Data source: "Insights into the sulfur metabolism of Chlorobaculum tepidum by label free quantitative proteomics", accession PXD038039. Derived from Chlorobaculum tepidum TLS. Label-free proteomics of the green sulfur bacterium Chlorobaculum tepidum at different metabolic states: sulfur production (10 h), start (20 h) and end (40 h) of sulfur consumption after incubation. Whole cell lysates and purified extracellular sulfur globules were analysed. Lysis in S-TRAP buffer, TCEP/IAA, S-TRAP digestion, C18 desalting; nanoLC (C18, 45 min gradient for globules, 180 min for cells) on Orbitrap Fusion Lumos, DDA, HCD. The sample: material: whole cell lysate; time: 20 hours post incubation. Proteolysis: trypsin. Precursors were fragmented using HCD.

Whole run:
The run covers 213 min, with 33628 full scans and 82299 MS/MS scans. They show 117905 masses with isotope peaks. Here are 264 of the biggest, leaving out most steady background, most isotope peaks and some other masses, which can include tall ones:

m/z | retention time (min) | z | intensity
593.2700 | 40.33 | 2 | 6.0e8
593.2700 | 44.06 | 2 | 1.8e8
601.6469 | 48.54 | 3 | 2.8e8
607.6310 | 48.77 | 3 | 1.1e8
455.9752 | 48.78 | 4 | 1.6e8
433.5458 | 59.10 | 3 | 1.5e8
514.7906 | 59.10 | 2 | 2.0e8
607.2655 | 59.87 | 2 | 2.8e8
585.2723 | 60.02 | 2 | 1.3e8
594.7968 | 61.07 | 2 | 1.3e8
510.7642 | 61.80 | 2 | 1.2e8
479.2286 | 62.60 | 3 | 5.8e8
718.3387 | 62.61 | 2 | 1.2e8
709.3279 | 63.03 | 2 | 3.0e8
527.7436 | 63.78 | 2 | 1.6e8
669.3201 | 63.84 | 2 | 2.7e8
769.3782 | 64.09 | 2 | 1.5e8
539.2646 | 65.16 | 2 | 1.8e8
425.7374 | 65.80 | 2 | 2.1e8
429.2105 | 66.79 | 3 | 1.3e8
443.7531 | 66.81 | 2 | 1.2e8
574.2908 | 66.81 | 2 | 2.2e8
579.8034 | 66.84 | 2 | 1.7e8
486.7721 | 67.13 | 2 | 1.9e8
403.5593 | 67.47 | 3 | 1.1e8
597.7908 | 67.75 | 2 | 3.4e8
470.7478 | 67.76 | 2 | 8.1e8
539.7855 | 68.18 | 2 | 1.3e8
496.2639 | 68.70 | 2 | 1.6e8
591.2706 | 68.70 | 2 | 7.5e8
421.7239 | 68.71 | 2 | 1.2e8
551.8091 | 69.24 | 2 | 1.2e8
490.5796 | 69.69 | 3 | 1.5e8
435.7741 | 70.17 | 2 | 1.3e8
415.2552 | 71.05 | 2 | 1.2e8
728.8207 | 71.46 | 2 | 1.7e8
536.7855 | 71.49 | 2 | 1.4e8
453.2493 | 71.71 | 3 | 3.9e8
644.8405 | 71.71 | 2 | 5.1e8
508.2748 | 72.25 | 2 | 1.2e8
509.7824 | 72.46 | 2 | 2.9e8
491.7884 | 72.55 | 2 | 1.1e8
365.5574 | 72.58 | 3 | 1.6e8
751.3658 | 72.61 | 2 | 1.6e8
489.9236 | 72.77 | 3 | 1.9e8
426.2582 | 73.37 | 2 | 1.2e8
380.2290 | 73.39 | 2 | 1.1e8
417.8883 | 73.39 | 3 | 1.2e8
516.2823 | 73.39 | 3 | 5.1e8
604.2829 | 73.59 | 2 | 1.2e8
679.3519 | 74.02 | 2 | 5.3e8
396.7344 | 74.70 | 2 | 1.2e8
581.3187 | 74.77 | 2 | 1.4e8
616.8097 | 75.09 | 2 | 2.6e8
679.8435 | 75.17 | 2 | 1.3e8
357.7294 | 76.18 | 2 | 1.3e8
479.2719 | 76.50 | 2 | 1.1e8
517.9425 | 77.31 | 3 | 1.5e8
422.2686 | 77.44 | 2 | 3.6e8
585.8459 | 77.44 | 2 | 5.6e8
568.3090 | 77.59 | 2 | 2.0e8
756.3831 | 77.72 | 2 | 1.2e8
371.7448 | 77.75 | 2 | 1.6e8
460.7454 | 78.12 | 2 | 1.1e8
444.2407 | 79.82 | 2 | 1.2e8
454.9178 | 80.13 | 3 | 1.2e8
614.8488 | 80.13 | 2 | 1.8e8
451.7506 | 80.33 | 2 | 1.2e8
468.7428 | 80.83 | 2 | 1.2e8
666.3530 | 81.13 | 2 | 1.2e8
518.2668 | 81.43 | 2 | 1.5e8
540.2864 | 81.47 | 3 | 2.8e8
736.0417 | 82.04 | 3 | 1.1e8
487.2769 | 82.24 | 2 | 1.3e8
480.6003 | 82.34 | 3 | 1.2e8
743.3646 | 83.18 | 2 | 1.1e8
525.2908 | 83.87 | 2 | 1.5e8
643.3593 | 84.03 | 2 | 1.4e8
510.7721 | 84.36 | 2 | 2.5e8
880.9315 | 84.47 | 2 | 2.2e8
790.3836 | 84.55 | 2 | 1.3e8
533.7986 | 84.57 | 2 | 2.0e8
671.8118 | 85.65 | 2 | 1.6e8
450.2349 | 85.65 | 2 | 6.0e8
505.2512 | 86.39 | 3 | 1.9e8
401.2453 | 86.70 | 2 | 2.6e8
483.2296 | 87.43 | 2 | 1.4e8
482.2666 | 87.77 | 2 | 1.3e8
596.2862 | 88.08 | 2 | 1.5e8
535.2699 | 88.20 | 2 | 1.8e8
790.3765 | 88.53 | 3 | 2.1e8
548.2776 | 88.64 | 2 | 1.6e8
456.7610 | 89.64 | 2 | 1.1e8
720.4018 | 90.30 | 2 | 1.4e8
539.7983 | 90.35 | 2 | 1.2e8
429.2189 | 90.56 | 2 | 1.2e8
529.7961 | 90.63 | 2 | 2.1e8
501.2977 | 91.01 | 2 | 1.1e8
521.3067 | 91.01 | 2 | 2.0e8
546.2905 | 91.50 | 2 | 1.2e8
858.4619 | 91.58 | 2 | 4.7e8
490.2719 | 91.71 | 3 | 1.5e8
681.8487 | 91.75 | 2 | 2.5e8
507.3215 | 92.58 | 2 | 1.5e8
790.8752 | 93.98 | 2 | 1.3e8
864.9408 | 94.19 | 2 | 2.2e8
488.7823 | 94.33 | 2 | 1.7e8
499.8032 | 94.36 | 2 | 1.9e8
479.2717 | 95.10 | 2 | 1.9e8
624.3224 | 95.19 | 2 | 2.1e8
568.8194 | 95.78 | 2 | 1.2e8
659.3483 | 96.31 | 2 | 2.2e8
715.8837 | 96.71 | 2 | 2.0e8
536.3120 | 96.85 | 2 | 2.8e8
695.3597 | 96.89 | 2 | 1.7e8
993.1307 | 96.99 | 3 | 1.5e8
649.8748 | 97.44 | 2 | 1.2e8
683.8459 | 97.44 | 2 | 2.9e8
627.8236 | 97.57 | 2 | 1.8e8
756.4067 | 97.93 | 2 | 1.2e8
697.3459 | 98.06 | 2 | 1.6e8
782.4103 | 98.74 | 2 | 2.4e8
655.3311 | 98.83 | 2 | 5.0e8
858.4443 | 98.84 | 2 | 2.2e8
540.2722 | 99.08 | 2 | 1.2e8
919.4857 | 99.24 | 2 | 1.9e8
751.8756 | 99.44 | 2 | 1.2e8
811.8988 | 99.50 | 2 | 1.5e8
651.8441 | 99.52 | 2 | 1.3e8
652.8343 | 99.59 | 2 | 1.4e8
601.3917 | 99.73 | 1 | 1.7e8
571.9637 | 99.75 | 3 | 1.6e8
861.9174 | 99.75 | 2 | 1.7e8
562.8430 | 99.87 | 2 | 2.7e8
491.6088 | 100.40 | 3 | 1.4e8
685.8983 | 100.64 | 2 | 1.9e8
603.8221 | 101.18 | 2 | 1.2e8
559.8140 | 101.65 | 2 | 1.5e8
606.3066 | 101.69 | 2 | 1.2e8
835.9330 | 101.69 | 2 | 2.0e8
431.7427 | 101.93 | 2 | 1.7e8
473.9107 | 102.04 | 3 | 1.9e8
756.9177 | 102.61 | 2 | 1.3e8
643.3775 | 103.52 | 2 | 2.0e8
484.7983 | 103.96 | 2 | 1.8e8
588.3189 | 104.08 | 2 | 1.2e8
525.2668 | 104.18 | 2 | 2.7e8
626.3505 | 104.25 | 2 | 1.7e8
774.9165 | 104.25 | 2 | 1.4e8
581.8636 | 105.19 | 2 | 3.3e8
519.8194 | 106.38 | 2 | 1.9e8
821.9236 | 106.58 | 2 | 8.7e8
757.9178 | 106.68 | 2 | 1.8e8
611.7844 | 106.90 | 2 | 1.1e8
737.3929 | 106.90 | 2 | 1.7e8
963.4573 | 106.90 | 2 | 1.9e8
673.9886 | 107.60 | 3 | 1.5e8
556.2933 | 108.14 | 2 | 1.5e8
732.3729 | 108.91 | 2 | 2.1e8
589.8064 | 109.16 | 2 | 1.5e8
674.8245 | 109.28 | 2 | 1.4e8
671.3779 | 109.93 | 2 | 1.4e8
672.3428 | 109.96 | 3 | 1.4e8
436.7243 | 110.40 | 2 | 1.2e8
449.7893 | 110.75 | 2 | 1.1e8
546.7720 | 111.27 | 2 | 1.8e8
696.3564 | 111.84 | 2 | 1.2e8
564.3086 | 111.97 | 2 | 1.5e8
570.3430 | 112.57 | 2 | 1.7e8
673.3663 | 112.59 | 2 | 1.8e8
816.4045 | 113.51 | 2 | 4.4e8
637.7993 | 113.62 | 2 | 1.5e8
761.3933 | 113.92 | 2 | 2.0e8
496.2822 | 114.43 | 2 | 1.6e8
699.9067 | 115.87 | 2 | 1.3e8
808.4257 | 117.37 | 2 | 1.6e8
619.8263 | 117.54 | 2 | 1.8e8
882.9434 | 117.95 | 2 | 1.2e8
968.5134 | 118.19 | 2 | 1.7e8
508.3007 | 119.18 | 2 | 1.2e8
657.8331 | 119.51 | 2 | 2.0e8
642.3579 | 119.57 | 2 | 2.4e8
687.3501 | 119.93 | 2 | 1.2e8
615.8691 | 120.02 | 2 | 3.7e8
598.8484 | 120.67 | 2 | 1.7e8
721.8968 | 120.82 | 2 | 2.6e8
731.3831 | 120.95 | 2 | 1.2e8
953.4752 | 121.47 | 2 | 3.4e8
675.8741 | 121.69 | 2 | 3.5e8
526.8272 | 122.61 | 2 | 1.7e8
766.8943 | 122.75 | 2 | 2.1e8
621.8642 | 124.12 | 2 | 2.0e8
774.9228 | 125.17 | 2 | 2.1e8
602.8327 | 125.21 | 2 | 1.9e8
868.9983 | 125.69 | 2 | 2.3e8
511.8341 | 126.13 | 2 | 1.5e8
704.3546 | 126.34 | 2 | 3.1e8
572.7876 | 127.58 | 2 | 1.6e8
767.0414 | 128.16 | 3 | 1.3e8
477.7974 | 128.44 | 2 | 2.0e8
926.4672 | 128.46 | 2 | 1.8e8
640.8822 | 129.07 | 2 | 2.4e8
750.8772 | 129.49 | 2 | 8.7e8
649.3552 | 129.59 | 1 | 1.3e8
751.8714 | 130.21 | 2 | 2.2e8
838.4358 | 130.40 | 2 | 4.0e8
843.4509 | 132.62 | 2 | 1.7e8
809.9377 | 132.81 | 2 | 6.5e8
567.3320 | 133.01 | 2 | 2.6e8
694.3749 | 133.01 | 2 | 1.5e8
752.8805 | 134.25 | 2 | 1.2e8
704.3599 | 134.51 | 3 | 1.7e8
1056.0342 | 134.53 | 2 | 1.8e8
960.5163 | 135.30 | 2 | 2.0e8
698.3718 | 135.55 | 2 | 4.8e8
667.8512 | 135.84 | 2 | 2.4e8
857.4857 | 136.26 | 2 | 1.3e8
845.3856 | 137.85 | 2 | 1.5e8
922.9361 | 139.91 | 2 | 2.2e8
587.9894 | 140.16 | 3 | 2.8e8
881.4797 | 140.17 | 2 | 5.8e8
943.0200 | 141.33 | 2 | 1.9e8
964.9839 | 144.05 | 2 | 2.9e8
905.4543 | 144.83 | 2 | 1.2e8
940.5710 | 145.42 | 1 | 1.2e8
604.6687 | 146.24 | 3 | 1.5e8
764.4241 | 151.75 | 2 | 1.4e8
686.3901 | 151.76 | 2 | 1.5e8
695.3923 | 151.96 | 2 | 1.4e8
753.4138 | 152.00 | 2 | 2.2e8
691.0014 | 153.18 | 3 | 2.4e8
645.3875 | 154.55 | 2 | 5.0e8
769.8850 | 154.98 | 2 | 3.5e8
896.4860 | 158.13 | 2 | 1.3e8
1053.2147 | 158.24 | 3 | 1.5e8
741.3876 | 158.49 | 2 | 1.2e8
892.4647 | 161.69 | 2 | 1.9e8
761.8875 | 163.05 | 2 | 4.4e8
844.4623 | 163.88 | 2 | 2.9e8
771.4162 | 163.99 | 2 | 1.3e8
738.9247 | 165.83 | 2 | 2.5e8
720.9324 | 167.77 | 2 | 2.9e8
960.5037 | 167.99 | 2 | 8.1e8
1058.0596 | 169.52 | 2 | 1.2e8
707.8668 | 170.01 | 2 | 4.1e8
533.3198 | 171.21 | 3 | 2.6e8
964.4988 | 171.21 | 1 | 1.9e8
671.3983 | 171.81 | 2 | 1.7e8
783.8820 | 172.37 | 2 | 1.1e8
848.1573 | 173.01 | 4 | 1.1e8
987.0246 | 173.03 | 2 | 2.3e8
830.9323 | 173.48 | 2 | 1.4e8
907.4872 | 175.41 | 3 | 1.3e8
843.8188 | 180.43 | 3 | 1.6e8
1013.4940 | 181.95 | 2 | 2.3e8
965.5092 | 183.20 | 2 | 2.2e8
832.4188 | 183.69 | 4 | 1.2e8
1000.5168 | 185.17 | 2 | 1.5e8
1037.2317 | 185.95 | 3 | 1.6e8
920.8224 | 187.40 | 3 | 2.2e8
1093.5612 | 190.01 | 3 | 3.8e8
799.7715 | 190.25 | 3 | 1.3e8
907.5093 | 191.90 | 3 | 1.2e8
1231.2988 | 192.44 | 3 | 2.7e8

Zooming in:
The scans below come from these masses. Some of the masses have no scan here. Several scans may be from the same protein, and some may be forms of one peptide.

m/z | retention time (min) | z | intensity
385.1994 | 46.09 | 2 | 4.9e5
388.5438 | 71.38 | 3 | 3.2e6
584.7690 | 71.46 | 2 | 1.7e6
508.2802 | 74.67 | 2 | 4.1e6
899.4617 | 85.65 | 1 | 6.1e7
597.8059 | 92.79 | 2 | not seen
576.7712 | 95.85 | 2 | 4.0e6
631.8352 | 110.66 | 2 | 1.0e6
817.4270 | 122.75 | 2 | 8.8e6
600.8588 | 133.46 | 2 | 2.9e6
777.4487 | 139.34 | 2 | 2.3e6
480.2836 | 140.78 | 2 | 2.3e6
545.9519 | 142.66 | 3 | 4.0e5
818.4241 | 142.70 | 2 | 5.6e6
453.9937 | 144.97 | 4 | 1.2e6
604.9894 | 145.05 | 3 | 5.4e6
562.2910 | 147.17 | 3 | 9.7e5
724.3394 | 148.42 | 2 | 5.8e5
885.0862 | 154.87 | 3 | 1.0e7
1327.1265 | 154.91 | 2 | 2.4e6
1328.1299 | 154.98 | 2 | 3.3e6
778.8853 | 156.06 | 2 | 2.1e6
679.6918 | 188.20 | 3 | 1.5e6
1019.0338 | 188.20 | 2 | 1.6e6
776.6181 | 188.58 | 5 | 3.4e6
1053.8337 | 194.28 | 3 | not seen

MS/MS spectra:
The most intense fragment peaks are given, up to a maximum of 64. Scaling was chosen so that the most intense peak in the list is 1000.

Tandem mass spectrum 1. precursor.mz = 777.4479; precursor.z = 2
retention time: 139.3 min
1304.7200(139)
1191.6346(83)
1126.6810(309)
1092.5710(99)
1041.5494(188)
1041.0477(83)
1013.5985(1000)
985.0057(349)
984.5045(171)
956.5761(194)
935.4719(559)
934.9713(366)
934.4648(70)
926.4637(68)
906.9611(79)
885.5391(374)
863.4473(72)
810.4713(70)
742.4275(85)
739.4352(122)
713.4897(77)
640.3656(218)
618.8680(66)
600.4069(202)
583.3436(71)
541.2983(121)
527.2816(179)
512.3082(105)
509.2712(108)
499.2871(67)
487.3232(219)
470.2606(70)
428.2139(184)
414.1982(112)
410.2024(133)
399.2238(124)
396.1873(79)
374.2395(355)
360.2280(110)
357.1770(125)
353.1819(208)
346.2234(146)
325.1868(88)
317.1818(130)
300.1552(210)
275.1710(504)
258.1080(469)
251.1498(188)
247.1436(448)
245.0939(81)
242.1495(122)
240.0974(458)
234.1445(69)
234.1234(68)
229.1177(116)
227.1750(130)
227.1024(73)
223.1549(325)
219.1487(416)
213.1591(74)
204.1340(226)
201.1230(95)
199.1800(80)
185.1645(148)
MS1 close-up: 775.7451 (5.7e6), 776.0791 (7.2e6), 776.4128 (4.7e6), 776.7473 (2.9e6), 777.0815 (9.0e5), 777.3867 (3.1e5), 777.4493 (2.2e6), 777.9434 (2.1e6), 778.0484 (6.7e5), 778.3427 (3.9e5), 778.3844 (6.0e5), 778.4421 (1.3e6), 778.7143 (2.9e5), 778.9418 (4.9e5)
Interpreted peaks: 204.1340 (y2); 275.1710 (y3); 374.2395 (y4); 487.3232 (y5); 600.4069 (y6); 713.4897 (y7); 885.5391 (y9); 956.5761 (y10); 1013.5985 (y11); 1126.6810 (y12); 300.1552 (b3); 428.2139 (b4); 541.2983 (b5); 618.8680 (y13-H2O++); 410.2024 (b4-H2O); 242.1495 (int LGA); 357.1770 (int VEQ); 399.2238 (int GDIL); 470.2606 (int VEQL)
Leading candidate: AVEQLGAGDILLVAGK (99%)

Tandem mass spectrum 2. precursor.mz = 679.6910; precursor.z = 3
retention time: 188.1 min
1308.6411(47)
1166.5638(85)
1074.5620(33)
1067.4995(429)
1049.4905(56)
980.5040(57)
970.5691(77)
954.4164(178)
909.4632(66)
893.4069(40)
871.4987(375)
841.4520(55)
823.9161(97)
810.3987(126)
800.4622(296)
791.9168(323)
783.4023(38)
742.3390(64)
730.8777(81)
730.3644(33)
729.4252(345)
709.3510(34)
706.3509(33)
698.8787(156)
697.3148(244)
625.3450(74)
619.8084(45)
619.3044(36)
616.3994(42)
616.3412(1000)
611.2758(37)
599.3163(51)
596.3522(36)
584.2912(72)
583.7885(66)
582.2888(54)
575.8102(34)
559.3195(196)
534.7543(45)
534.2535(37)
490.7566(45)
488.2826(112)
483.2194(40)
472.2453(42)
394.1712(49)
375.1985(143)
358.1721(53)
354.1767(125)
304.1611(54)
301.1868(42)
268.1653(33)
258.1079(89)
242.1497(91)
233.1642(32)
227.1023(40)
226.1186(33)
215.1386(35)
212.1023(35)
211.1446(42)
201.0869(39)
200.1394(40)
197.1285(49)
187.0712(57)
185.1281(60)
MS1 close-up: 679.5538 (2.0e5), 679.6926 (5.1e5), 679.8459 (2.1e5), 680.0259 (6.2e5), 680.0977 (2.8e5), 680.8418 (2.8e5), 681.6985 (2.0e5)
Interpreted peaks: 304.1611 (y2); 375.1985 (y3); 488.2826 (y4); 559.3195 (y5); 616.3412 (y6); 729.4252 (y7); 800.4622 (y8); 871.4987 (y9); 970.5691 (y10); 187.0712 (b2); 258.1079 (b3); 483.2194 (b6); 611.2758 (b7); 954.4164 (b10); 1067.4995 (b11); 1166.5638 (b12); 1308.6411 (b14); 358.1721 (y3-NH3); 599.3163 (y6-NH3); 394.1712 (b5-H2O); 706.3509 (b8-H2O); 1049.4905 (b11-H2O); 185.1281 (int AL); 201.0869 (int AE); 226.1186 (int GAP); 242.1497 (int QL); 354.1767 (int PGAQ); 582.2888 (int PGAQLD)
Leading candidate: EGAPGAQLDDLVAALGALAER (99%)

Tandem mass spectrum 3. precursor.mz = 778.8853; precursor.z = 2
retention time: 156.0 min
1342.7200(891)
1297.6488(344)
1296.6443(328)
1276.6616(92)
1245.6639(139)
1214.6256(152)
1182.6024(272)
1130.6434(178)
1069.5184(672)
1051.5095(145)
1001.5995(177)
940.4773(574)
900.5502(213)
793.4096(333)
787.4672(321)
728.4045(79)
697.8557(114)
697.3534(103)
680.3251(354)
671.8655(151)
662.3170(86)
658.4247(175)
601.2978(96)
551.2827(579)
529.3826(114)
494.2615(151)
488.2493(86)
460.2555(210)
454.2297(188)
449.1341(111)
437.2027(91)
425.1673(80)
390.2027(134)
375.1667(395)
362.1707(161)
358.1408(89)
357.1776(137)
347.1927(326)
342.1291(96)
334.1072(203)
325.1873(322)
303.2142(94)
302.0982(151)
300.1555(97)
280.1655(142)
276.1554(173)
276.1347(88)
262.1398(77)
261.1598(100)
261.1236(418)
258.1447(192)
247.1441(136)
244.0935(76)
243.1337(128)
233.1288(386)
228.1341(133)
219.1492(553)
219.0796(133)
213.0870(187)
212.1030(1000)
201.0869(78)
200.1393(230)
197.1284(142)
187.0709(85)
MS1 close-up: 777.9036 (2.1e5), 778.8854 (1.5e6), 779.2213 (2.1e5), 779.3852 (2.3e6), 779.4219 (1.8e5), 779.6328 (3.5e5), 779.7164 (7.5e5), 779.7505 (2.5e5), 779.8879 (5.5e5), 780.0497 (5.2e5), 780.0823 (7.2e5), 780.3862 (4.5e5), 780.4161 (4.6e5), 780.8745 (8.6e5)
Interpreted peaks: 276.1554 (y2); 347.1927 (y3); 494.2615 (y4); 551.2827 (y5); 680.3251 (y6); 793.4096 (y7); 940.4773 (y8); 1069.5184 (y9); 1182.6024 (y10); 1296.6443 (y11); 697.3534 (y12++); 261.1236 (b2); 375.1667 (b3); 488.2493 (b4); 258.1447 (y2-H2O); 662.3170 (y6-H2O); 1051.5095 (y9-H2O); 358.1408 (b3-NH3); 233.1288 (a2); 460.2555 (a4); 276.1347 (int GFA); 300.1555 (int LEG); 325.1873 (int PNI); 357.1776 (int NIE); 390.2027 (int IEF); 454.2297 (int PNIE); 601.2978 (int PNIEF); 697.8557 (y12++ isotope); 1297.6488 (y11 isotope)
Leading candidate: YPNIEFLEGFAEK (99%)
Likely also present: FVDAM(ox)ADDLPDETIEEIIRK [z=3] - 247.1441 (b2); 303.2142 (y2); 362.1707 (b3); 529.3826 (y4); 658.4247 (y5); 787.4672 (y6); 900.5502 (y7); 1001.5995 (y8); 1130.6434 (y9); 1245.6639 (y10); 1342.7200 (y11)

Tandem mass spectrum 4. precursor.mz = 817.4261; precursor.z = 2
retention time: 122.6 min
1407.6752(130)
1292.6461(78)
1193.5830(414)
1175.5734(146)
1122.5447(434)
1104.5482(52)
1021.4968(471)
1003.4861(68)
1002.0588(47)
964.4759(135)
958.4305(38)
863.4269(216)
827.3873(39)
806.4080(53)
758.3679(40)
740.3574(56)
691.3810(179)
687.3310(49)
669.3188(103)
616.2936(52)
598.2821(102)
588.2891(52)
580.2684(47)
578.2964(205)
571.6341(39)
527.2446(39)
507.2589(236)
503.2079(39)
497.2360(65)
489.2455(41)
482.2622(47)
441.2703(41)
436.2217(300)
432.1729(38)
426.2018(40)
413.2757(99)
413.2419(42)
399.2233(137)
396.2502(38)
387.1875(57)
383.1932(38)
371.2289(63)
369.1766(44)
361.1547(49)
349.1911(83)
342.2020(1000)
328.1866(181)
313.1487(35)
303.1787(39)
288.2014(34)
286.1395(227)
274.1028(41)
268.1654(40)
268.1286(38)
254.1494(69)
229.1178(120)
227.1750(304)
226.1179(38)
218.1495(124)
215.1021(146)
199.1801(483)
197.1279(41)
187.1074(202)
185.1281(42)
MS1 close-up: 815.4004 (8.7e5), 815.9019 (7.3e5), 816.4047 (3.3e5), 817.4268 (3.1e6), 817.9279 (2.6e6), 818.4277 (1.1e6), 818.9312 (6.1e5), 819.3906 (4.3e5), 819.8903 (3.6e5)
Interpreted peaks: 218.1495 (y2); 349.1911 (y3); 436.2217 (y4); 507.2589 (y5); 578.2964 (y6); 691.3810 (y7); 806.4080 (y8); 863.4269 (y9); 964.4759 (y10); 1021.4968 (y11); 1122.5447 (y12); 1193.5830 (y13); 1292.6461 (y14); 1407.6752 (y15); 227.1750 (b2); 342.2020 (b3); 441.2703 (b4); 489.2455 (y5-H2O); 1003.4861 (y11-H2O); 1175.5734 (y13-H2O); 588.2891 (y13-H2O++); 199.1801 (a2); 413.2757 (a4); 185.1281 (int LA); 187.1074 (int DV-CO); 215.1021 (int DV); 229.1178 (int LD); 274.1028 (int TGD); 286.1395 (int DVA); 328.1866 (int LDV); 361.1547 (int AASM); 387.1875 (int DVAT); 399.2233 (int LDVA)
Leading candidate: ILDVATGTGDLAASMAK (99%)

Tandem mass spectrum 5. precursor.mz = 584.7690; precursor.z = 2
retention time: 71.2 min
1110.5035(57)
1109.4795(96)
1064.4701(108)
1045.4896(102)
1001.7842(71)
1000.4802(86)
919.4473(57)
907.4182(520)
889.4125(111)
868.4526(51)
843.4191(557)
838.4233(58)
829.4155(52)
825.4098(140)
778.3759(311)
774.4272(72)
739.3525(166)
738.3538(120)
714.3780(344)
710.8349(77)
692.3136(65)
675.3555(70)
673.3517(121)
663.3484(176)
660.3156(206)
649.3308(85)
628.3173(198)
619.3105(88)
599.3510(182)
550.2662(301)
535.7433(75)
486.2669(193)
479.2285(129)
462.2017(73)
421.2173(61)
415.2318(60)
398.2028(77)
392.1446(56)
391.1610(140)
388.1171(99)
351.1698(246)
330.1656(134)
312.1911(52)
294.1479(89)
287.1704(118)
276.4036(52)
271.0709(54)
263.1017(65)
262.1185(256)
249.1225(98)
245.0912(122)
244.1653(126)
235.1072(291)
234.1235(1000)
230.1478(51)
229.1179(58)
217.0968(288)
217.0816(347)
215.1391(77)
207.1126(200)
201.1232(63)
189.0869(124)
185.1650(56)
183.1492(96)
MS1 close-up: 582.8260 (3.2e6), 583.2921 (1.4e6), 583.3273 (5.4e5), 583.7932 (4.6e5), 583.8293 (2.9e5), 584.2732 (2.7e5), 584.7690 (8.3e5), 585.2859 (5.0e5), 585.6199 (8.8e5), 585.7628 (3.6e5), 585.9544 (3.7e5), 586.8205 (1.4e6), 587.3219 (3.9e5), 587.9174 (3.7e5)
Interpreted peaks: 294.1479 (y2); 351.1698 (y3); 479.2285 (y4); 550.2662 (y5); 663.3484 (y6); 778.3759 (y7); 907.4182 (y8); 262.1185 (b2); 391.1610 (b3); 230.1478 (y2-CH4SO); 287.1704 (y3-CH4SO); 415.2318 (y4-CH4SO); 462.2017 (y4-NH3); 486.2669 (y5-CH4SO); 599.3510 (y6-CH4SO); 714.3780 (y7-CH4SO); 843.4191 (y8-CH4SO); 889.4125 (y8-H2O); 245.0912 (b2-NH3); 234.1235 (a2); 392.1446 (int FED)
Leading candidate: NFEDLAQGM(ox)K (99%)

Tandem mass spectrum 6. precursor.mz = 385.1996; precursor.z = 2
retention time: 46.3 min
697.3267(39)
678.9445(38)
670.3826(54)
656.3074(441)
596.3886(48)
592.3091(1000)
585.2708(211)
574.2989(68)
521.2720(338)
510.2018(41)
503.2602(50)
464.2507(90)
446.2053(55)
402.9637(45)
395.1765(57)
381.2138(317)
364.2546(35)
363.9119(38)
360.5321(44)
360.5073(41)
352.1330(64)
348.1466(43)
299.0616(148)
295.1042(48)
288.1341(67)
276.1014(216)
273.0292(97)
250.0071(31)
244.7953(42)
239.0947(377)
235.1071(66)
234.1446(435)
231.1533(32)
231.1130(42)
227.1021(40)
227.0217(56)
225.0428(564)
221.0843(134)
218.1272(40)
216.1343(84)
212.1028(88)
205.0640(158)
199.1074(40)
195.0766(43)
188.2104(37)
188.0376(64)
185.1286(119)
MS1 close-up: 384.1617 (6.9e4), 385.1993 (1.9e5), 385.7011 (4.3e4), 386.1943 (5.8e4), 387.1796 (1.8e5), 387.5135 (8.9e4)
Interpreted peaks: 234.1446 (y2); 381.2138 (y3); 585.2708 (y5); 656.3074 (y6); 185.1286 (b2); 216.1343 (y2-H2O); 464.2507 (y4-CH4SO); 521.2720 (y5-CH4SO); 592.3091 (y6-CH4SO); 276.1014 (int AGM(ox)); 352.1330 (int GM(ox)F)
Leading candidate: IAGM(ox)FSK (99%)

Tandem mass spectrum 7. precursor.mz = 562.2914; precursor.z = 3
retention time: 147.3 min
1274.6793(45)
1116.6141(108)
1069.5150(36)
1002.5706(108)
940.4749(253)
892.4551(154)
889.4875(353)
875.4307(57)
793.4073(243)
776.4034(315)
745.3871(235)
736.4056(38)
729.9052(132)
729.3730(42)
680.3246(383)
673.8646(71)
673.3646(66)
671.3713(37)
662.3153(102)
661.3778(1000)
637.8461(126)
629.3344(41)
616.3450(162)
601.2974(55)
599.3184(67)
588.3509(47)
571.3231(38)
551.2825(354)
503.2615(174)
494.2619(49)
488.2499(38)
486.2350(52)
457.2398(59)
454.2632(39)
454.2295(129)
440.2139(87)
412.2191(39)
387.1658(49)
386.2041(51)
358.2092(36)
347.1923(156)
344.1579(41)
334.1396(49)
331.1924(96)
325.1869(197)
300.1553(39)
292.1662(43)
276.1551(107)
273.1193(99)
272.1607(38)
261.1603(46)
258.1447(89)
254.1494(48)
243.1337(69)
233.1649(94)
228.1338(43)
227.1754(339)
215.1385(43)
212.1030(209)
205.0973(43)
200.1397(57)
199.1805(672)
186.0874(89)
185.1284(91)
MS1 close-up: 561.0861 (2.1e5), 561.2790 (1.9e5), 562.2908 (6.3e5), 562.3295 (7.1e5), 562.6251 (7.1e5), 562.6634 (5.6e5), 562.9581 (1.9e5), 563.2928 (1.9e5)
Relative to scan 3, the neutral mass is about 128.10 Da heavier. Shared peaks include that scan's y2, y3, y4, y5, y6, y7, y8 and y9. Moved by the same mass: that scan's b3 to 503.2615 (b4 here), b4 to 616.3450 (b5 here).
Interpreted peaks: 276.1551 (y2); 347.1923 (y3); 494.2619 (y4); 551.2825 (y5); 680.3246 (y6); 793.4073 (y7); 940.4749 (y8); 1069.5150 (y9); 292.1662 (b2); 503.2615 (b4); 616.3450 (b5); 745.3871 (b6); 892.4551 (b7); 258.1447 (y2-H2O); 662.3153 (y6-H2O); 486.2350 (b4-NH3); 599.3184 (b5-NH3); 875.4307 (b7-NH3); 588.3509 (a5); 300.1553 (int LEG); 325.1869 (int PNI); 334.1396 (int EGF); 454.2295 (int PNIE); 488.2499 (int YPNI); 601.2974 (int PNIEF)
Leading candidate: KYPNIEFLEGFAEK (99%)
Likely also present: LLLASANLLDPNFKR [z=3] - 227.1754 (b2); 661.3778 (y5); 776.4034 (y6); 889.4875 (y7); 1002.5706 (y8); 1116.6141 (y9); 1274.6793 (y11)

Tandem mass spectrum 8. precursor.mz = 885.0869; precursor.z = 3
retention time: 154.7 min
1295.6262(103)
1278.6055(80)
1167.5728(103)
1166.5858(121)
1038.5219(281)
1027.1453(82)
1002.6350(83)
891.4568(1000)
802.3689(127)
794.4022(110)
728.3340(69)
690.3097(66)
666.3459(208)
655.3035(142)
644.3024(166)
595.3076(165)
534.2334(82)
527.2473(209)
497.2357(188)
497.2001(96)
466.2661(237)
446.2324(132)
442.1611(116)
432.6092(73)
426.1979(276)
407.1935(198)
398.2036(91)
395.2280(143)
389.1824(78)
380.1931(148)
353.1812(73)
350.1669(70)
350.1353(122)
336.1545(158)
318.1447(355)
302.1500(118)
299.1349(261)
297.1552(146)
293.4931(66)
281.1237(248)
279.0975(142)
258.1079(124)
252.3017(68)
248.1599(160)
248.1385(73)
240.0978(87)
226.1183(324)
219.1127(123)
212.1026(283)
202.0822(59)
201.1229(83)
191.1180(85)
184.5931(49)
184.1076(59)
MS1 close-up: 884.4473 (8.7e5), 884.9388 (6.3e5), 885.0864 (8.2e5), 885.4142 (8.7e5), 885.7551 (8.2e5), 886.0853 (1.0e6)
Interpreted peaks: 248.1599 (y2); 395.2280 (y3); 466.2661 (y4); 595.3076 (y5); 666.3459 (y6); 794.4022 (y7); 891.4568 (y8); 446.2324 (y8++); 1038.5219 (y9); 1166.5858 (y10); 1295.6262 (y11); 336.1545 (b3); 407.1935 (b4); 1278.6055 (y11-NH3); 318.1447 (b3-H2O); 389.1824 (b4-H2O); 184.1076 (int PN-CO); 191.1180 (int FA-CO); 202.0822 (int NS); 212.1026 (int PN); 219.1127 (int FA); 226.1183 (int PQ); 240.0978 (int EQ-H2O); 258.1079 (int EQ); 279.0975 (int YD); 281.1237 (int PNS-H2O); 297.1552 (int PQA); 299.1349 (int PNS); 350.1353 (int AYD); 398.2036 (int PNSV); 426.1979 (int PQAE); 442.1611 (int YDY); 497.2001 (int FAYD); 497.2357 (int PQAEA); 527.2473 (int PNSVE); 644.3024 (int PQAEAF); 655.3035 (int PNSVEQ)
Leading candidate: STFAYDYLPNSVEQFPQAEAFTK (99%)

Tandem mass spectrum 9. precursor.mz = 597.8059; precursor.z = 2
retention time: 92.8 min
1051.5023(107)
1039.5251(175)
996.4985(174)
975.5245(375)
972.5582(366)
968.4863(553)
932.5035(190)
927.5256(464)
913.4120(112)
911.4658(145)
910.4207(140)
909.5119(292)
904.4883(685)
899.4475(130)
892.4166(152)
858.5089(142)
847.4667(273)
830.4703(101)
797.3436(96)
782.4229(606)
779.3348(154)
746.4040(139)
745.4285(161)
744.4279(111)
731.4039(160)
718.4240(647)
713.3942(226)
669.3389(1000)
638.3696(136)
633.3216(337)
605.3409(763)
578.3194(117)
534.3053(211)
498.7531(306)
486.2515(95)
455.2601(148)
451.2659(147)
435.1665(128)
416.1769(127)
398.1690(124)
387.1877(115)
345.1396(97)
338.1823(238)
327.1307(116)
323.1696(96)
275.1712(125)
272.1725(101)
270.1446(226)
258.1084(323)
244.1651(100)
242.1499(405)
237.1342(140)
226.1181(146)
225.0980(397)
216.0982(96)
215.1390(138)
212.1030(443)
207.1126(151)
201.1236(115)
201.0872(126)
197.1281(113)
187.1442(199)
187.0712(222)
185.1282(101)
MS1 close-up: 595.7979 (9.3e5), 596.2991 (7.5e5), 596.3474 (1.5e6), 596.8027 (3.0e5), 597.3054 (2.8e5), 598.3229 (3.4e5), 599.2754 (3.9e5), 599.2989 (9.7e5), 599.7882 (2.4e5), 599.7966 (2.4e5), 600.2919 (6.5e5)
Interpreted peaks: -
Leading candidate: unknown

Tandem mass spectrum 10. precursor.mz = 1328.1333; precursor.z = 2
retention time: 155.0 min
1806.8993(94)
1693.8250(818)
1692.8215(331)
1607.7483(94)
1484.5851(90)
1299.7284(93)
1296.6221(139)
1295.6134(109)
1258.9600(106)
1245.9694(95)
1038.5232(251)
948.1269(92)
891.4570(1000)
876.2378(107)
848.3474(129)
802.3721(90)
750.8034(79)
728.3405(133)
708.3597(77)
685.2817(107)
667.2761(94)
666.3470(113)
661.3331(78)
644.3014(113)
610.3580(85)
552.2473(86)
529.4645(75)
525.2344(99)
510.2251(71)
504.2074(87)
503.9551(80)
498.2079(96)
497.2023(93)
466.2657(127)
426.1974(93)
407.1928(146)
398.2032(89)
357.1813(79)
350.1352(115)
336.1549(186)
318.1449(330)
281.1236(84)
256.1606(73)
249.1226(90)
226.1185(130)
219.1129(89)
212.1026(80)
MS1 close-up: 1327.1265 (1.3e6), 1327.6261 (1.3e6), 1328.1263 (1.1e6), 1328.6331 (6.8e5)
Interpreted peaks: 466.2657 (y4); 666.3470 (y6); 891.4570 (y8); 1038.5232 (y9); 1692.8215 (y15); 336.1549 (b3); 407.1928 (b4); 685.2817 (b6); 848.3474 (b7); 318.1449 (b3-H2O); 552.2473 (b5-H2O); 667.2761 (b6-H2O); 212.1026 (int PN); 219.1129 (int FA); 226.1185 (int PQ); 249.1226 (int TF); 350.1352 (int AYD); 398.2032 (int PNSV); 426.1974 (int PQAE); 497.2023 (int FAYD); 644.3014 (int PQAEAF); 1693.8250 (y15 isotope)
Leading candidate: STFAYDYLPNSVEQFPQAEAFTK via the M+2 peak (75%); alternatively STFAYDYLPN(deam)SVEQFPQAEAFTK via the M+1 peak (5%); alternatively STFAYDYLPNSVEQ(deam)FPQAEAFTK via the M+1 peak (5%)
Either deamidation, or the instrument picked a heavier isotope.

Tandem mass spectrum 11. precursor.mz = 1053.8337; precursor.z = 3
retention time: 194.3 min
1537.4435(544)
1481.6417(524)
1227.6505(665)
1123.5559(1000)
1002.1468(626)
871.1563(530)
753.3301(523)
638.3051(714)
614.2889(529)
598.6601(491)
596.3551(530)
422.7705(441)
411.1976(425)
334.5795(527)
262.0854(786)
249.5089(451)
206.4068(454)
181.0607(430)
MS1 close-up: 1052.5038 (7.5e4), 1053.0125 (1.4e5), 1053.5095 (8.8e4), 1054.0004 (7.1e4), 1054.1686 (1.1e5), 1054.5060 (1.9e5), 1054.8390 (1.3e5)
Interpreted peaks: 638.3051 (y4); 753.3301 (y5); 1123.5559 (y9); 262.0854 (b2)
Leading candidate: NM(ox)FDEVAPTYDFLNHLLSLGIDNYWR (60%)

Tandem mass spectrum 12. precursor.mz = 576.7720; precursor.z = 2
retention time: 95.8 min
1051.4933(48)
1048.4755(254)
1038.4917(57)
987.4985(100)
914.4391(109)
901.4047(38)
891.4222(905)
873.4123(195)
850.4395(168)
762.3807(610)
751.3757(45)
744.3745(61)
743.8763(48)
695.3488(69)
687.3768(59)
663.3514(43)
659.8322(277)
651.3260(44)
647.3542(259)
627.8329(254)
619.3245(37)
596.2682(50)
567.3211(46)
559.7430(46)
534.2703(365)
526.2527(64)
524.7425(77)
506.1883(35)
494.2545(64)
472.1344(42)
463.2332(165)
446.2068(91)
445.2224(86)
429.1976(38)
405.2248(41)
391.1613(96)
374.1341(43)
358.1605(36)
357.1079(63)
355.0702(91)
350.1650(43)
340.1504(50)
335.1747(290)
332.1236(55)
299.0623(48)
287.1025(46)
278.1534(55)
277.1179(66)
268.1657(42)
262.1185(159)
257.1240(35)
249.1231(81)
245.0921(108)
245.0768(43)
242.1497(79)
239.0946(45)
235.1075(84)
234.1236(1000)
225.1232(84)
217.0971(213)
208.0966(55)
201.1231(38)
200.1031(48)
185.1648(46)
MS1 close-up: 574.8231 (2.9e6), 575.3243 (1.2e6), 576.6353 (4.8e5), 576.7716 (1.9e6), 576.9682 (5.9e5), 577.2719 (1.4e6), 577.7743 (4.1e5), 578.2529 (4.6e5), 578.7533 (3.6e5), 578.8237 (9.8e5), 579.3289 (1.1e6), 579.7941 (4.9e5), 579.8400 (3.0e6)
Compared with scan 5, the neutral mass is about 15.99 Da lighter. Shared peaks include that scan's b2 and b3. Shifted by that mass: that scan's y2 to 278.1534, y3 to 335.1747, y4 to 463.2332, y5 to 534.2703, y6 to 647.3542.
Interpreted peaks: 278.1534 (y2); 335.1747 (y3); 463.2332 (y4); 534.2703 (y5); 647.3542 (y6); 762.3807 (y7); 891.4222 (y8); 1038.4917 (y9); 262.1185 (b2); 391.1613 (b3); 506.1883 (b4); 445.2224 (y4-H2O); 744.3745 (y7-H2O); 873.4123 (y8-H2O); 245.0921 (b2-NH3); 374.1341 (b3-NH3); 234.1236 (a2); 200.1031 (int AQ); 245.0768 (int ED); 249.1231 (int FE-CO); 257.1240 (int AQG); 277.1179 (int FE); 340.1504 (int EDL-H2O); 358.1605 (int EDL); 429.1976 (int EDLA)
Leading candidate: NFEDLAQGMK (99%)

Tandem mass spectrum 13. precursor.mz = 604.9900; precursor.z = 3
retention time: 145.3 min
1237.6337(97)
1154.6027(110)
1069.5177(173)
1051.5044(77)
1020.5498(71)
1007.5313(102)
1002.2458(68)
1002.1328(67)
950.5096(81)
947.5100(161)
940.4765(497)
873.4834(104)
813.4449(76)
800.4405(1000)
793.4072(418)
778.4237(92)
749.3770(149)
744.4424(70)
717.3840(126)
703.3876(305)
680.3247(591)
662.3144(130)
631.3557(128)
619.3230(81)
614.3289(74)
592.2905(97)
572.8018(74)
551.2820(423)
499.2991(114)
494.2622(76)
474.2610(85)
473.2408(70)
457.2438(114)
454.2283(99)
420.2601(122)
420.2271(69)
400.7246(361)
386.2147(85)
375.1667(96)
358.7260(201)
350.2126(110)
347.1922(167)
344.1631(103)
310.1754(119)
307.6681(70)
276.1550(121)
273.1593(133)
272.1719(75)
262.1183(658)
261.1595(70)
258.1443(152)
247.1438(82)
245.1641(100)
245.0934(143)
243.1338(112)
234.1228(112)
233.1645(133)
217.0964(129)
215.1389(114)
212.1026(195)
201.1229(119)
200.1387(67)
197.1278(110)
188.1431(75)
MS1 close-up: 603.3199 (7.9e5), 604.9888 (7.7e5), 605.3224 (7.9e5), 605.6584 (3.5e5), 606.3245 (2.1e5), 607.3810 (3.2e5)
Relative to scan 7, the neutral mass is about 128.10 Da heavier. The peaks in common include scan 7's y2, y3, y4, y5, y6, y7, y8 and y9. Moved by the same mass: scan 7's b2 to 420.2601 (b3 here), b4 to 631.3557 (b5 here), b5 to 744.4424 (b6 here), b6 to 873.4834 (b7 here), b7 to 1020.5498 (b8 here).
Interpreted peaks: 276.1550 (y2); 347.1922 (y3); 494.2622 (y4); 551.2820 (y5); 680.3247 (y6); 793.4072 (y7); 940.4765 (y8); 1069.5177 (y9); 420.2601 (b3); 631.3557 (b5); 744.4424 (b6); 873.4834 (b7); 1020.5498 (b8); 258.1443 (y2-H2O); 662.3144 (y6-H2O); 1051.5044 (y9-H2O); 499.2991 (b4-H2O); 614.3289 (b5-NH3); 307.6681 (b5-NH3++); 375.1667 (int YPN); 454.2283 (int PNIE)
Leading candidate: KKYPNIEFLEGFAEK (99%)
Likely also present: ISDPVM(ox)FGHAVSVFYK [z=3] - 201.1229 (b2); 310.1754 (y2); 457.2438 (y3); 813.4449 (y7); 950.5096 (y8); 1007.5313 (y9); 1154.6027 (y10)

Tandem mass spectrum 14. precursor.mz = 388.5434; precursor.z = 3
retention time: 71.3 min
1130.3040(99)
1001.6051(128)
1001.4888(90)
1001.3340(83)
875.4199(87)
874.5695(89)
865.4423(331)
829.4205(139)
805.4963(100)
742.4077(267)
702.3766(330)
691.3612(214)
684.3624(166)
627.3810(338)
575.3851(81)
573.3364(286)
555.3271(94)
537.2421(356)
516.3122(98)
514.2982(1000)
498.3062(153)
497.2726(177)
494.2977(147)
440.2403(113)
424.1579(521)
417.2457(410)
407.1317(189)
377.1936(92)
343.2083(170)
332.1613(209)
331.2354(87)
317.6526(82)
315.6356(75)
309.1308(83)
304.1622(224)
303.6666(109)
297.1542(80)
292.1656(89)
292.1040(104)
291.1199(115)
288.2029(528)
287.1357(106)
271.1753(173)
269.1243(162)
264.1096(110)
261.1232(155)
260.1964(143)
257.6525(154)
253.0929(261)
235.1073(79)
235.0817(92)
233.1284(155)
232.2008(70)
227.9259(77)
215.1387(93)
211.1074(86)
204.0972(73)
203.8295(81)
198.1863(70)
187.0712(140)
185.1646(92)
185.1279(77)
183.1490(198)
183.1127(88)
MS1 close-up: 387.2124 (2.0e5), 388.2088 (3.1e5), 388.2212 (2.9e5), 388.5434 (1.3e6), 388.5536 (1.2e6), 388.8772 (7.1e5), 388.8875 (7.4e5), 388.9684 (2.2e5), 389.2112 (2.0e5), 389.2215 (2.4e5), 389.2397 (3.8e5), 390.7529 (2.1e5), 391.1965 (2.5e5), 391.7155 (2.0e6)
Interpreted peaks: 304.1622 (y2); 417.2457 (y3); 514.2982 (y4); 257.6525 (y4++); 627.3810 (y5); 742.4077 (y6); 440.2403 (y7++); 537.2421 (b5); 269.1243 (b5++); 287.1357 (y2-NH3); 497.2726 (y4-NH3); 309.1308 (int GNH); 424.1579 (int GNHD)
Leading candidate: IGNHDIPLER (99%)
Likely also present: GIKYEGEVIR [z=3] - 288.2029 (y2); 516.3122 (y4); 573.3364 (y5); 702.3766 (y6); 865.4423 (y7)

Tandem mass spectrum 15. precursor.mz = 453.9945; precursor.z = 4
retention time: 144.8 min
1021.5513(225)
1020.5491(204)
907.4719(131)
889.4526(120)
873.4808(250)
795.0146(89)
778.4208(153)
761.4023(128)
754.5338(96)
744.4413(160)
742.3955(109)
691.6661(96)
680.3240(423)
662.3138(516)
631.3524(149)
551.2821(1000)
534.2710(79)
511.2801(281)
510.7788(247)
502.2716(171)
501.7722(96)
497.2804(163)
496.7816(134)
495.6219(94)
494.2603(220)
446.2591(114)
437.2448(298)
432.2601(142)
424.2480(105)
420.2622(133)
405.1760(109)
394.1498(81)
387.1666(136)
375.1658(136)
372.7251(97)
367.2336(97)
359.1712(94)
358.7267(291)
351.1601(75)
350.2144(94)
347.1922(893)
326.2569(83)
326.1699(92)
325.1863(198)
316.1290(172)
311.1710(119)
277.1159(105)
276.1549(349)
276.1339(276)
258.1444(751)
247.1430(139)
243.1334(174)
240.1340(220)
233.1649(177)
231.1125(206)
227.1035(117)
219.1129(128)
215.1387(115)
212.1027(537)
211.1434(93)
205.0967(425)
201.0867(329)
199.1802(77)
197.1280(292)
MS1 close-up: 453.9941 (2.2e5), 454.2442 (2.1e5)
The same neutral mass as scan 13, at another charge. Shared peaks include scan 13's b6, b7, b8, y2, y3, y4, y5 and y6.
Interpreted peaks: 276.1549 (y2); 347.1922 (y3); 494.2603 (y4); 551.2821 (y5); 680.3240 (y6); 420.2622 (b3); 631.3524 (b5); 744.4413 (b6); 372.7251 (b6++); 873.4808 (b7); 437.2448 (b7++); 1020.5491 (b8); 510.7788 (b8++); 258.1444 (y2-H2O); 662.3138 (y6-H2O); 501.7722 (b8-H2O++); 201.0867 (int AE); 205.0967 (int GF); 212.1027 (int PN); 215.1387 (int IE-CO); 219.1129 (int FA); 243.1334 (int IE); 276.1339 (int GFA); 277.1159 (int EF); 325.1863 (int PNI); 375.1658 (int YPN); 405.1760 (int EGFA); 511.2801 (b8++ isotope); 1021.5513 (b8 isotope)
Leading candidate: KKYPNIEFLEGFAEK (99%)

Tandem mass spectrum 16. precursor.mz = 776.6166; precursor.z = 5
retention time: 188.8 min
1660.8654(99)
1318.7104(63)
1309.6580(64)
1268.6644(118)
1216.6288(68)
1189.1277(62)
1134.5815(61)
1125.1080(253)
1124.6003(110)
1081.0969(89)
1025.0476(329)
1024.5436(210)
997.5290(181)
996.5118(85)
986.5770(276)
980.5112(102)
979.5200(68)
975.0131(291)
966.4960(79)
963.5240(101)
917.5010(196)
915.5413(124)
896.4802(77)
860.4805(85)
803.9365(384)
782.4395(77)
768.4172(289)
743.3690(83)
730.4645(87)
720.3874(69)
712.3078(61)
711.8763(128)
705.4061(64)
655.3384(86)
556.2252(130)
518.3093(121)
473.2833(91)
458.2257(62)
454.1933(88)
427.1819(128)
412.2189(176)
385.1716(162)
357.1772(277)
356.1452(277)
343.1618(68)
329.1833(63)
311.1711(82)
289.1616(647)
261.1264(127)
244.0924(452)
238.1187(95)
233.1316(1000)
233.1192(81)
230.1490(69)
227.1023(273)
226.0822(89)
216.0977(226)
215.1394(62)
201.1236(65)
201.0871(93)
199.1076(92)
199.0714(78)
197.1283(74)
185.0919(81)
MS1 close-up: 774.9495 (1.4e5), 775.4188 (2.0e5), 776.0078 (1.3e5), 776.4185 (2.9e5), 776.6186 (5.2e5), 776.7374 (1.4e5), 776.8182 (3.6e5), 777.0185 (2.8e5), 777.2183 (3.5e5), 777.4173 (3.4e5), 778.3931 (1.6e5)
Interpreted peaks: -
Leading candidate: unidentified

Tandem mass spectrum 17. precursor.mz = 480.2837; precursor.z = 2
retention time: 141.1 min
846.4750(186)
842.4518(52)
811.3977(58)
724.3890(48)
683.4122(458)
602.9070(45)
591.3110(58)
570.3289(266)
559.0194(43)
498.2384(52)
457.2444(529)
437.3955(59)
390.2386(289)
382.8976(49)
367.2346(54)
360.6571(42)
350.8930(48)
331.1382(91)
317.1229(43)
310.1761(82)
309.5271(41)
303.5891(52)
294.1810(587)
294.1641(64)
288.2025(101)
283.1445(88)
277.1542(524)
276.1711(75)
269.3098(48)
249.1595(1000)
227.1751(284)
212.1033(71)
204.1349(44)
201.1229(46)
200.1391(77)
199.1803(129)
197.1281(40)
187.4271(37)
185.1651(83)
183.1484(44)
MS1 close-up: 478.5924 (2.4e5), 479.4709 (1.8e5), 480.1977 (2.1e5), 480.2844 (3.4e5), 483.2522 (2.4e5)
Interpreted peaks: 294.1810 (y2); 457.2444 (y3); 570.3289 (y4); 683.4122 (y5); 846.4750 (y6); 277.1542 (b2); 390.2386 (b3); 276.1711 (y2-H2O); 249.1595 (a2); 199.1803 (int LI-CO); 227.1751 (int LI)
Leading candidate: LYLIYFK (99%)

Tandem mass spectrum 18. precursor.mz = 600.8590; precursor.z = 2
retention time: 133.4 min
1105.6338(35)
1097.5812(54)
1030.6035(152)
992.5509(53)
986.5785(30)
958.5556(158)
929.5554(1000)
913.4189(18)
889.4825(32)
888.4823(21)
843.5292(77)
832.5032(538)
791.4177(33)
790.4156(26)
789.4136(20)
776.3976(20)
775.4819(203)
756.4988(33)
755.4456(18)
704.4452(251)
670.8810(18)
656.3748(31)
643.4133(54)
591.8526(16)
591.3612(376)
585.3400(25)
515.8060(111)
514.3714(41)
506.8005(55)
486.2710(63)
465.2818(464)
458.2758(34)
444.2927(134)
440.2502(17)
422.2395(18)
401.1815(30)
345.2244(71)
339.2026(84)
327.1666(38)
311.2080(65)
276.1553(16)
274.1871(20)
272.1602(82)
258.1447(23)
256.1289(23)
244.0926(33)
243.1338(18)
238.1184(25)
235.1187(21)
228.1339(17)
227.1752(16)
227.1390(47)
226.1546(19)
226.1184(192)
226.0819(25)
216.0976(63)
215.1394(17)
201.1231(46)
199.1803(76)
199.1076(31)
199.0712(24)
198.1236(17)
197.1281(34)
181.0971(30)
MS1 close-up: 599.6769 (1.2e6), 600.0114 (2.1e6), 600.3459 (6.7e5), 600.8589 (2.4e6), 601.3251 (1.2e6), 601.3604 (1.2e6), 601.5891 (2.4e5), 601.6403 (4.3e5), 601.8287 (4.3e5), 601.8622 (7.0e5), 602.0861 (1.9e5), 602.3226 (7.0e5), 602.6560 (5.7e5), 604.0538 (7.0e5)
Interpreted peaks: 274.1871 (y2); 345.2244 (y3); 444.2927 (y4); 591.3612 (y5); 704.4452 (y6); 775.4819 (y7); 832.5032 (y8); 929.5554 (y9); 465.2818 (y9++); 1030.6035 (y10); 515.8060 (y10++); 272.1602 (b3); 506.8005 (y10-H2O++); 591.8526 (prec-H2O++); 181.0971 (int TP-H2O); 199.1076 (int TP); 201.1231 (int VT); 226.1184 (int PGA); 238.1184 (int TPG-H2O); 256.1289 (int TPG); 327.1666 (int TPGA); 339.2026 (int PGAL); 486.2710 (int PGALF); 585.3400 (int PGALFV)
Leading candidate: AVTPGALFVAVR (99%)
Likely also present: NEDSLELLLR [z=2] - 244.0926 (b2); 514.3714 (y4); 643.4133 (y5); 756.4988 (y6); 843.5292 (y7); 958.5556 (y8)

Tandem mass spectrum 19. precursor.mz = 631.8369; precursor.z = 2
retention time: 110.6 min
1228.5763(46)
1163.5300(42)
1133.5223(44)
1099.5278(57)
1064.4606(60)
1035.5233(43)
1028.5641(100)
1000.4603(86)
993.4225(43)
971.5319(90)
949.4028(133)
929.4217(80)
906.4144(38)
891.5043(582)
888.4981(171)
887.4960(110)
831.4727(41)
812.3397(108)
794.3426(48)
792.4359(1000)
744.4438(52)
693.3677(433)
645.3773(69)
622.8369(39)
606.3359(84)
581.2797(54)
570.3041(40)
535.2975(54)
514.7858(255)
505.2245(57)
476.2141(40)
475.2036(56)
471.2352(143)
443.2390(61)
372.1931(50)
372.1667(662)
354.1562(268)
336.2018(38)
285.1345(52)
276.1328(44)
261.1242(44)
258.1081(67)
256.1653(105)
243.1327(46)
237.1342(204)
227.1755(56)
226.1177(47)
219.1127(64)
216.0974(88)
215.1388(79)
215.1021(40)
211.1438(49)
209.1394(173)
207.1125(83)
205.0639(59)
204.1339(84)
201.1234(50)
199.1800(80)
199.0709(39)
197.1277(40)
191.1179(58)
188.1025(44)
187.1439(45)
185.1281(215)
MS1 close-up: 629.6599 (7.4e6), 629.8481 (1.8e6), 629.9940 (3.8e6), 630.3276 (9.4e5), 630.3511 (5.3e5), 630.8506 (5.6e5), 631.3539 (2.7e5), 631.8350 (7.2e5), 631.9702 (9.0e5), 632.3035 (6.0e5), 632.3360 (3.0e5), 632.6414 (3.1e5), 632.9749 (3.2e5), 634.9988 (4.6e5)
Interpreted peaks: 535.2975 (y5); 606.3359 (y6); 693.3677 (y7); 792.4359 (y8); 891.5043 (y9); 1028.5641 (y10); 514.7858 (y10++); 372.1667 (b3); 471.2352 (b4); 570.3041 (b5); 354.1562 (b3-H2O); 207.1125 (a2); 443.2390 (a4); 622.8369 (prec-H2O++); 209.1394 (int HV-CO); 237.1342 (int HV); 276.1328 (int AGF); 285.1345 (int FH); 336.2018 (int HVV)
Leading candidate: SFHVVSAGFGVR (99%)
Likely also present: NTDVAFIALHGSYGEDGK [z=3] - 204.1339 (y2); 216.0974 (b2); 505.2245 (y5); 812.3397 (y8); 949.4028 (y9); 1133.5223 (y11)

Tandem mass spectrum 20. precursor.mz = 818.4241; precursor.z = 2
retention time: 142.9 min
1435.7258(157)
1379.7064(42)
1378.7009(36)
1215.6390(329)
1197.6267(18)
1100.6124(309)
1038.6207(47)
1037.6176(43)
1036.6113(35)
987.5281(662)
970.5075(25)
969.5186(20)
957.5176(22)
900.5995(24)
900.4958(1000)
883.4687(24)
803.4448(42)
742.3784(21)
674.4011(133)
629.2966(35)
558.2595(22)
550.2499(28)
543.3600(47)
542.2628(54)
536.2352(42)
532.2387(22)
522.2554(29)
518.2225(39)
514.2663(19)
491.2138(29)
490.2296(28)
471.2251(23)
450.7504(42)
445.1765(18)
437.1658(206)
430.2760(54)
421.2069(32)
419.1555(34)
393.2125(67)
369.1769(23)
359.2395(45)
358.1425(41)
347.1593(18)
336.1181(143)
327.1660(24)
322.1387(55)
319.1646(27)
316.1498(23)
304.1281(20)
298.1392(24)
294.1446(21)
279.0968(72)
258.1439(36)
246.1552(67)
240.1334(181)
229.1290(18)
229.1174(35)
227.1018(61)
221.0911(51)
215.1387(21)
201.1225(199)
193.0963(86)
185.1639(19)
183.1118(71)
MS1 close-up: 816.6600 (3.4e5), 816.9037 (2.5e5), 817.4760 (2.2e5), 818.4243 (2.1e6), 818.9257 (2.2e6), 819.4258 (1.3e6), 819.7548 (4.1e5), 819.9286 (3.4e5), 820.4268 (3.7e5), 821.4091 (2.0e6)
Interpreted peaks: 246.1552 (y2); 359.2395 (y3); 430.2760 (y4); 543.3600 (y5); 674.4011 (y6); 803.4448 (y7); 900.4958 (y8); 450.7504 (y8++); 987.5281 (y9); 1100.6124 (y10); 1215.6390 (y11); 1378.7009 (y12); 1435.7258 (y13); 201.1225 (b2); 258.1439 (b3); 421.2069 (b4); 536.2352 (b5); 229.1290 (y2-NH3); 883.4687 (y8-NH3); 969.5186 (y9-H2O); 970.5075 (y9-NH3); 1197.6267 (y11-H2O); 183.1118 (b2-H2O); 240.1334 (b3-H2O); 518.2225 (b5-H2O); 393.2125 (a4); 193.0963 (int GY-CO); 221.0911 (int GY); 227.1018 (int PE); 229.1174 (int DL); 279.0968 (int YD); 298.1392 (int DLS-H2O); 304.1281 (int TGY-H2O); 316.1498 (int DLS); 322.1387 (int TGY); 336.1181 (int GYD); 358.1425 (int PEM); 437.1658 (int TGYD); 445.1765 (int SPEM); 471.2251 (int PEML); 542.2628 (int PEMLA); 1379.7064 (y12 isotope)
Leading candidate: VTGYDLSPEMLAIAR (99%)

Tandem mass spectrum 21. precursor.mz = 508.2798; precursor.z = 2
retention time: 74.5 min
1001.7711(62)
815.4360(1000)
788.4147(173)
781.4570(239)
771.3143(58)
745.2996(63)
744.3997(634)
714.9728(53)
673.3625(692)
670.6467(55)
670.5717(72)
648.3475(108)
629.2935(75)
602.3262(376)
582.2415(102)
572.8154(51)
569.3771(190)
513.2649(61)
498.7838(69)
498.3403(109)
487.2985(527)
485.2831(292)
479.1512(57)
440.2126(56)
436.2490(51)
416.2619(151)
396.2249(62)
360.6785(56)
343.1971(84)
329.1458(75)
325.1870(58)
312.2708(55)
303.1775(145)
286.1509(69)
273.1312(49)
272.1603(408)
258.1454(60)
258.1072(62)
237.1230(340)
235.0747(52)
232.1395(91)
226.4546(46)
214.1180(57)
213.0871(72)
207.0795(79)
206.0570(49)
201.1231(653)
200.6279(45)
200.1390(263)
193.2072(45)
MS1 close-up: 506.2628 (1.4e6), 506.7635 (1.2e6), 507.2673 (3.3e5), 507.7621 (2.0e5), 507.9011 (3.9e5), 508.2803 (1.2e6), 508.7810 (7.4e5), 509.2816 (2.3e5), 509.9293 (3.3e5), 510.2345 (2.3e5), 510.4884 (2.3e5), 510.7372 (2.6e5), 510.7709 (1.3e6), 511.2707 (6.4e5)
Interpreted peaks: 232.1395 (y2); 303.1775 (y3); 416.2619 (y4); 487.2985 (y5); 602.3262 (y6); 673.3625 (y7); 744.3997 (y8); 815.4360 (y9); 201.1231 (b2); 272.1603 (b3); 343.1971 (b4); 286.1509 (y3-NH3); 325.1870 (b4-H2O); 396.2249 (b5-H2O); 214.1180 (int AAA); 258.1072 (int AAD); 329.1458 (int AAAD)
Leading candidate: SLAAADAIAGR (99%)

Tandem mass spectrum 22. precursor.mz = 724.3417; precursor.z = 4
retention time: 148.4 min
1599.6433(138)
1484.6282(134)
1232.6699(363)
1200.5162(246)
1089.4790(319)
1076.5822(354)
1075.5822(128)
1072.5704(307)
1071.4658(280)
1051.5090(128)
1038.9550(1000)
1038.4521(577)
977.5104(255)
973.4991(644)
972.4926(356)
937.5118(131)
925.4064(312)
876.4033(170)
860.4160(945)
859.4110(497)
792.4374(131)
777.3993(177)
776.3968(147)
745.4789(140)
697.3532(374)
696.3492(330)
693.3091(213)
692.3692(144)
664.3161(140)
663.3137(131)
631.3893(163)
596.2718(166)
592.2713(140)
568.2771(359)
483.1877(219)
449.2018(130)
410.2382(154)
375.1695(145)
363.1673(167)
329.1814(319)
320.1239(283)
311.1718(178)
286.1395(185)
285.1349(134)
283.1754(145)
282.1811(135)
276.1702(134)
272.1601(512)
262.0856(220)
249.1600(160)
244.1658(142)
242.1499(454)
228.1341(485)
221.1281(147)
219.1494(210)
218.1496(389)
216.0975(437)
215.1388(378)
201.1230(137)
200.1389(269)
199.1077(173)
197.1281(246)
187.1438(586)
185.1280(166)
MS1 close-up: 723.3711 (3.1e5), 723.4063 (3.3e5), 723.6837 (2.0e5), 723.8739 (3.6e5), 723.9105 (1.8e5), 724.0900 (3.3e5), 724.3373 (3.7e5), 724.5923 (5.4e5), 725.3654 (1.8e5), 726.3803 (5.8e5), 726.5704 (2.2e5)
Interpreted peaks: 218.1496 (y2); 1071.4658 (y9); 1200.5162 (y10); 1484.6282 (y12); 925.4064 (y15++); 1038.4521 (y17++); 242.1499 (b3); 200.1389 (y2-H2O); 201.1230 (y2-NH3); 329.1814 (y3-H2O); 693.3091 (y6-NH3); 696.3492 (b13-H2O++); 363.1673 (int FTN); 592.2713 (int PEHLD); 1038.9550 (y17++ isotope)
Leading candidate: AAVFTNLTPEHLDFHETMEEYAEAK via the M+1 peak (90%)

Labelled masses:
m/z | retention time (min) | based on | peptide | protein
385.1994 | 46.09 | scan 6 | IAGM(ox)FSK | menG
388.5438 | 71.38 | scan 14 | IGNHDIPLER | murE
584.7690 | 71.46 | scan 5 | NFEDLAQGM(ox)K | menG
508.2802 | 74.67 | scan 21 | SLAAADAIAGR | murE
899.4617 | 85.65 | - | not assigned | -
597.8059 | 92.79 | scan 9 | not assigned | -
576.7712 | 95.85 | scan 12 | NFEDLAQGMK | menG
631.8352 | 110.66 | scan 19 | SFHVVSAGFGVR | menG
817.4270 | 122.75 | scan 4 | ILDVATGTGDLAASMAK | menG
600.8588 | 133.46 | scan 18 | AVTPGALFVAVR | murE
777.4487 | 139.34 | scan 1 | AVEQLGAGDILLVAGK | murE
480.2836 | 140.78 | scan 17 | LYLIYFK | menG
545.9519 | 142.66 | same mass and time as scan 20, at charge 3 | VTGYDLSPEMLAIAR | menG
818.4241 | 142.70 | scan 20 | VTGYDLSPEMLAIAR | menG
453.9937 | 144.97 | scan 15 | KKYPNIEFLEGFAEK | menG
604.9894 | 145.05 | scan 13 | KKYPNIEFLEGFAEK | menG
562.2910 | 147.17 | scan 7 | KYPNIEFLEGFAEK | menG
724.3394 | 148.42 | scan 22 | AAVFTNLTPEHLDFHETMEEYAEAK via the M+1 peak | murE
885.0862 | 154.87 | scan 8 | STFAYDYLPNSVEQFPQAEAFTK | menG
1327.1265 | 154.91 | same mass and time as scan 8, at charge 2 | STFAYDYLPNSVEQFPQAEAFTK | menG
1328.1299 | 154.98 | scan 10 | STFAYDYLPNSVEQFPQAEAFTK via the M+2 peak (uncertain) | menG
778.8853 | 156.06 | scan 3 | YPNIEFLEGFAEK | menG
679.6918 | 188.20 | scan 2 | EGAPGAQLDDLVAALGALAER | murE
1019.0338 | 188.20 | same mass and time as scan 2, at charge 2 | EGAPGAQLDDLVAALGALAER | murE
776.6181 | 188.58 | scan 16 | not assigned | -
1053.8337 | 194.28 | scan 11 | NM(ox)FDEVAPTYDFLNHLLSLGIDNYWR (uncertain) | menG, if the peptide is right

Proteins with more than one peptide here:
- Scans 1, 2, 14, 18, 21 and 22: 6 peptides of UDP-N-acetylmuramoyl-L-alanyl-D-glutamate--2,6-diaminopimelate ligase (murE, Q8KGC9). These scans cover residues 6-26, 45-56, 156-165, 209-233, 343-353 and 464-479 of its 508 residues.
- Scans 3, 4, 5, 6, 7, 8, 10, 12, 13, 15, 17, 19 and 20: 10 peptides of Demethylmenaquinone methyltransferase (menG, Q8KF69). These scans cover residues 67-83, 89-118, 125-146, 174-180 and 186-215 of its 242 residues. Scan 11 may belong here too.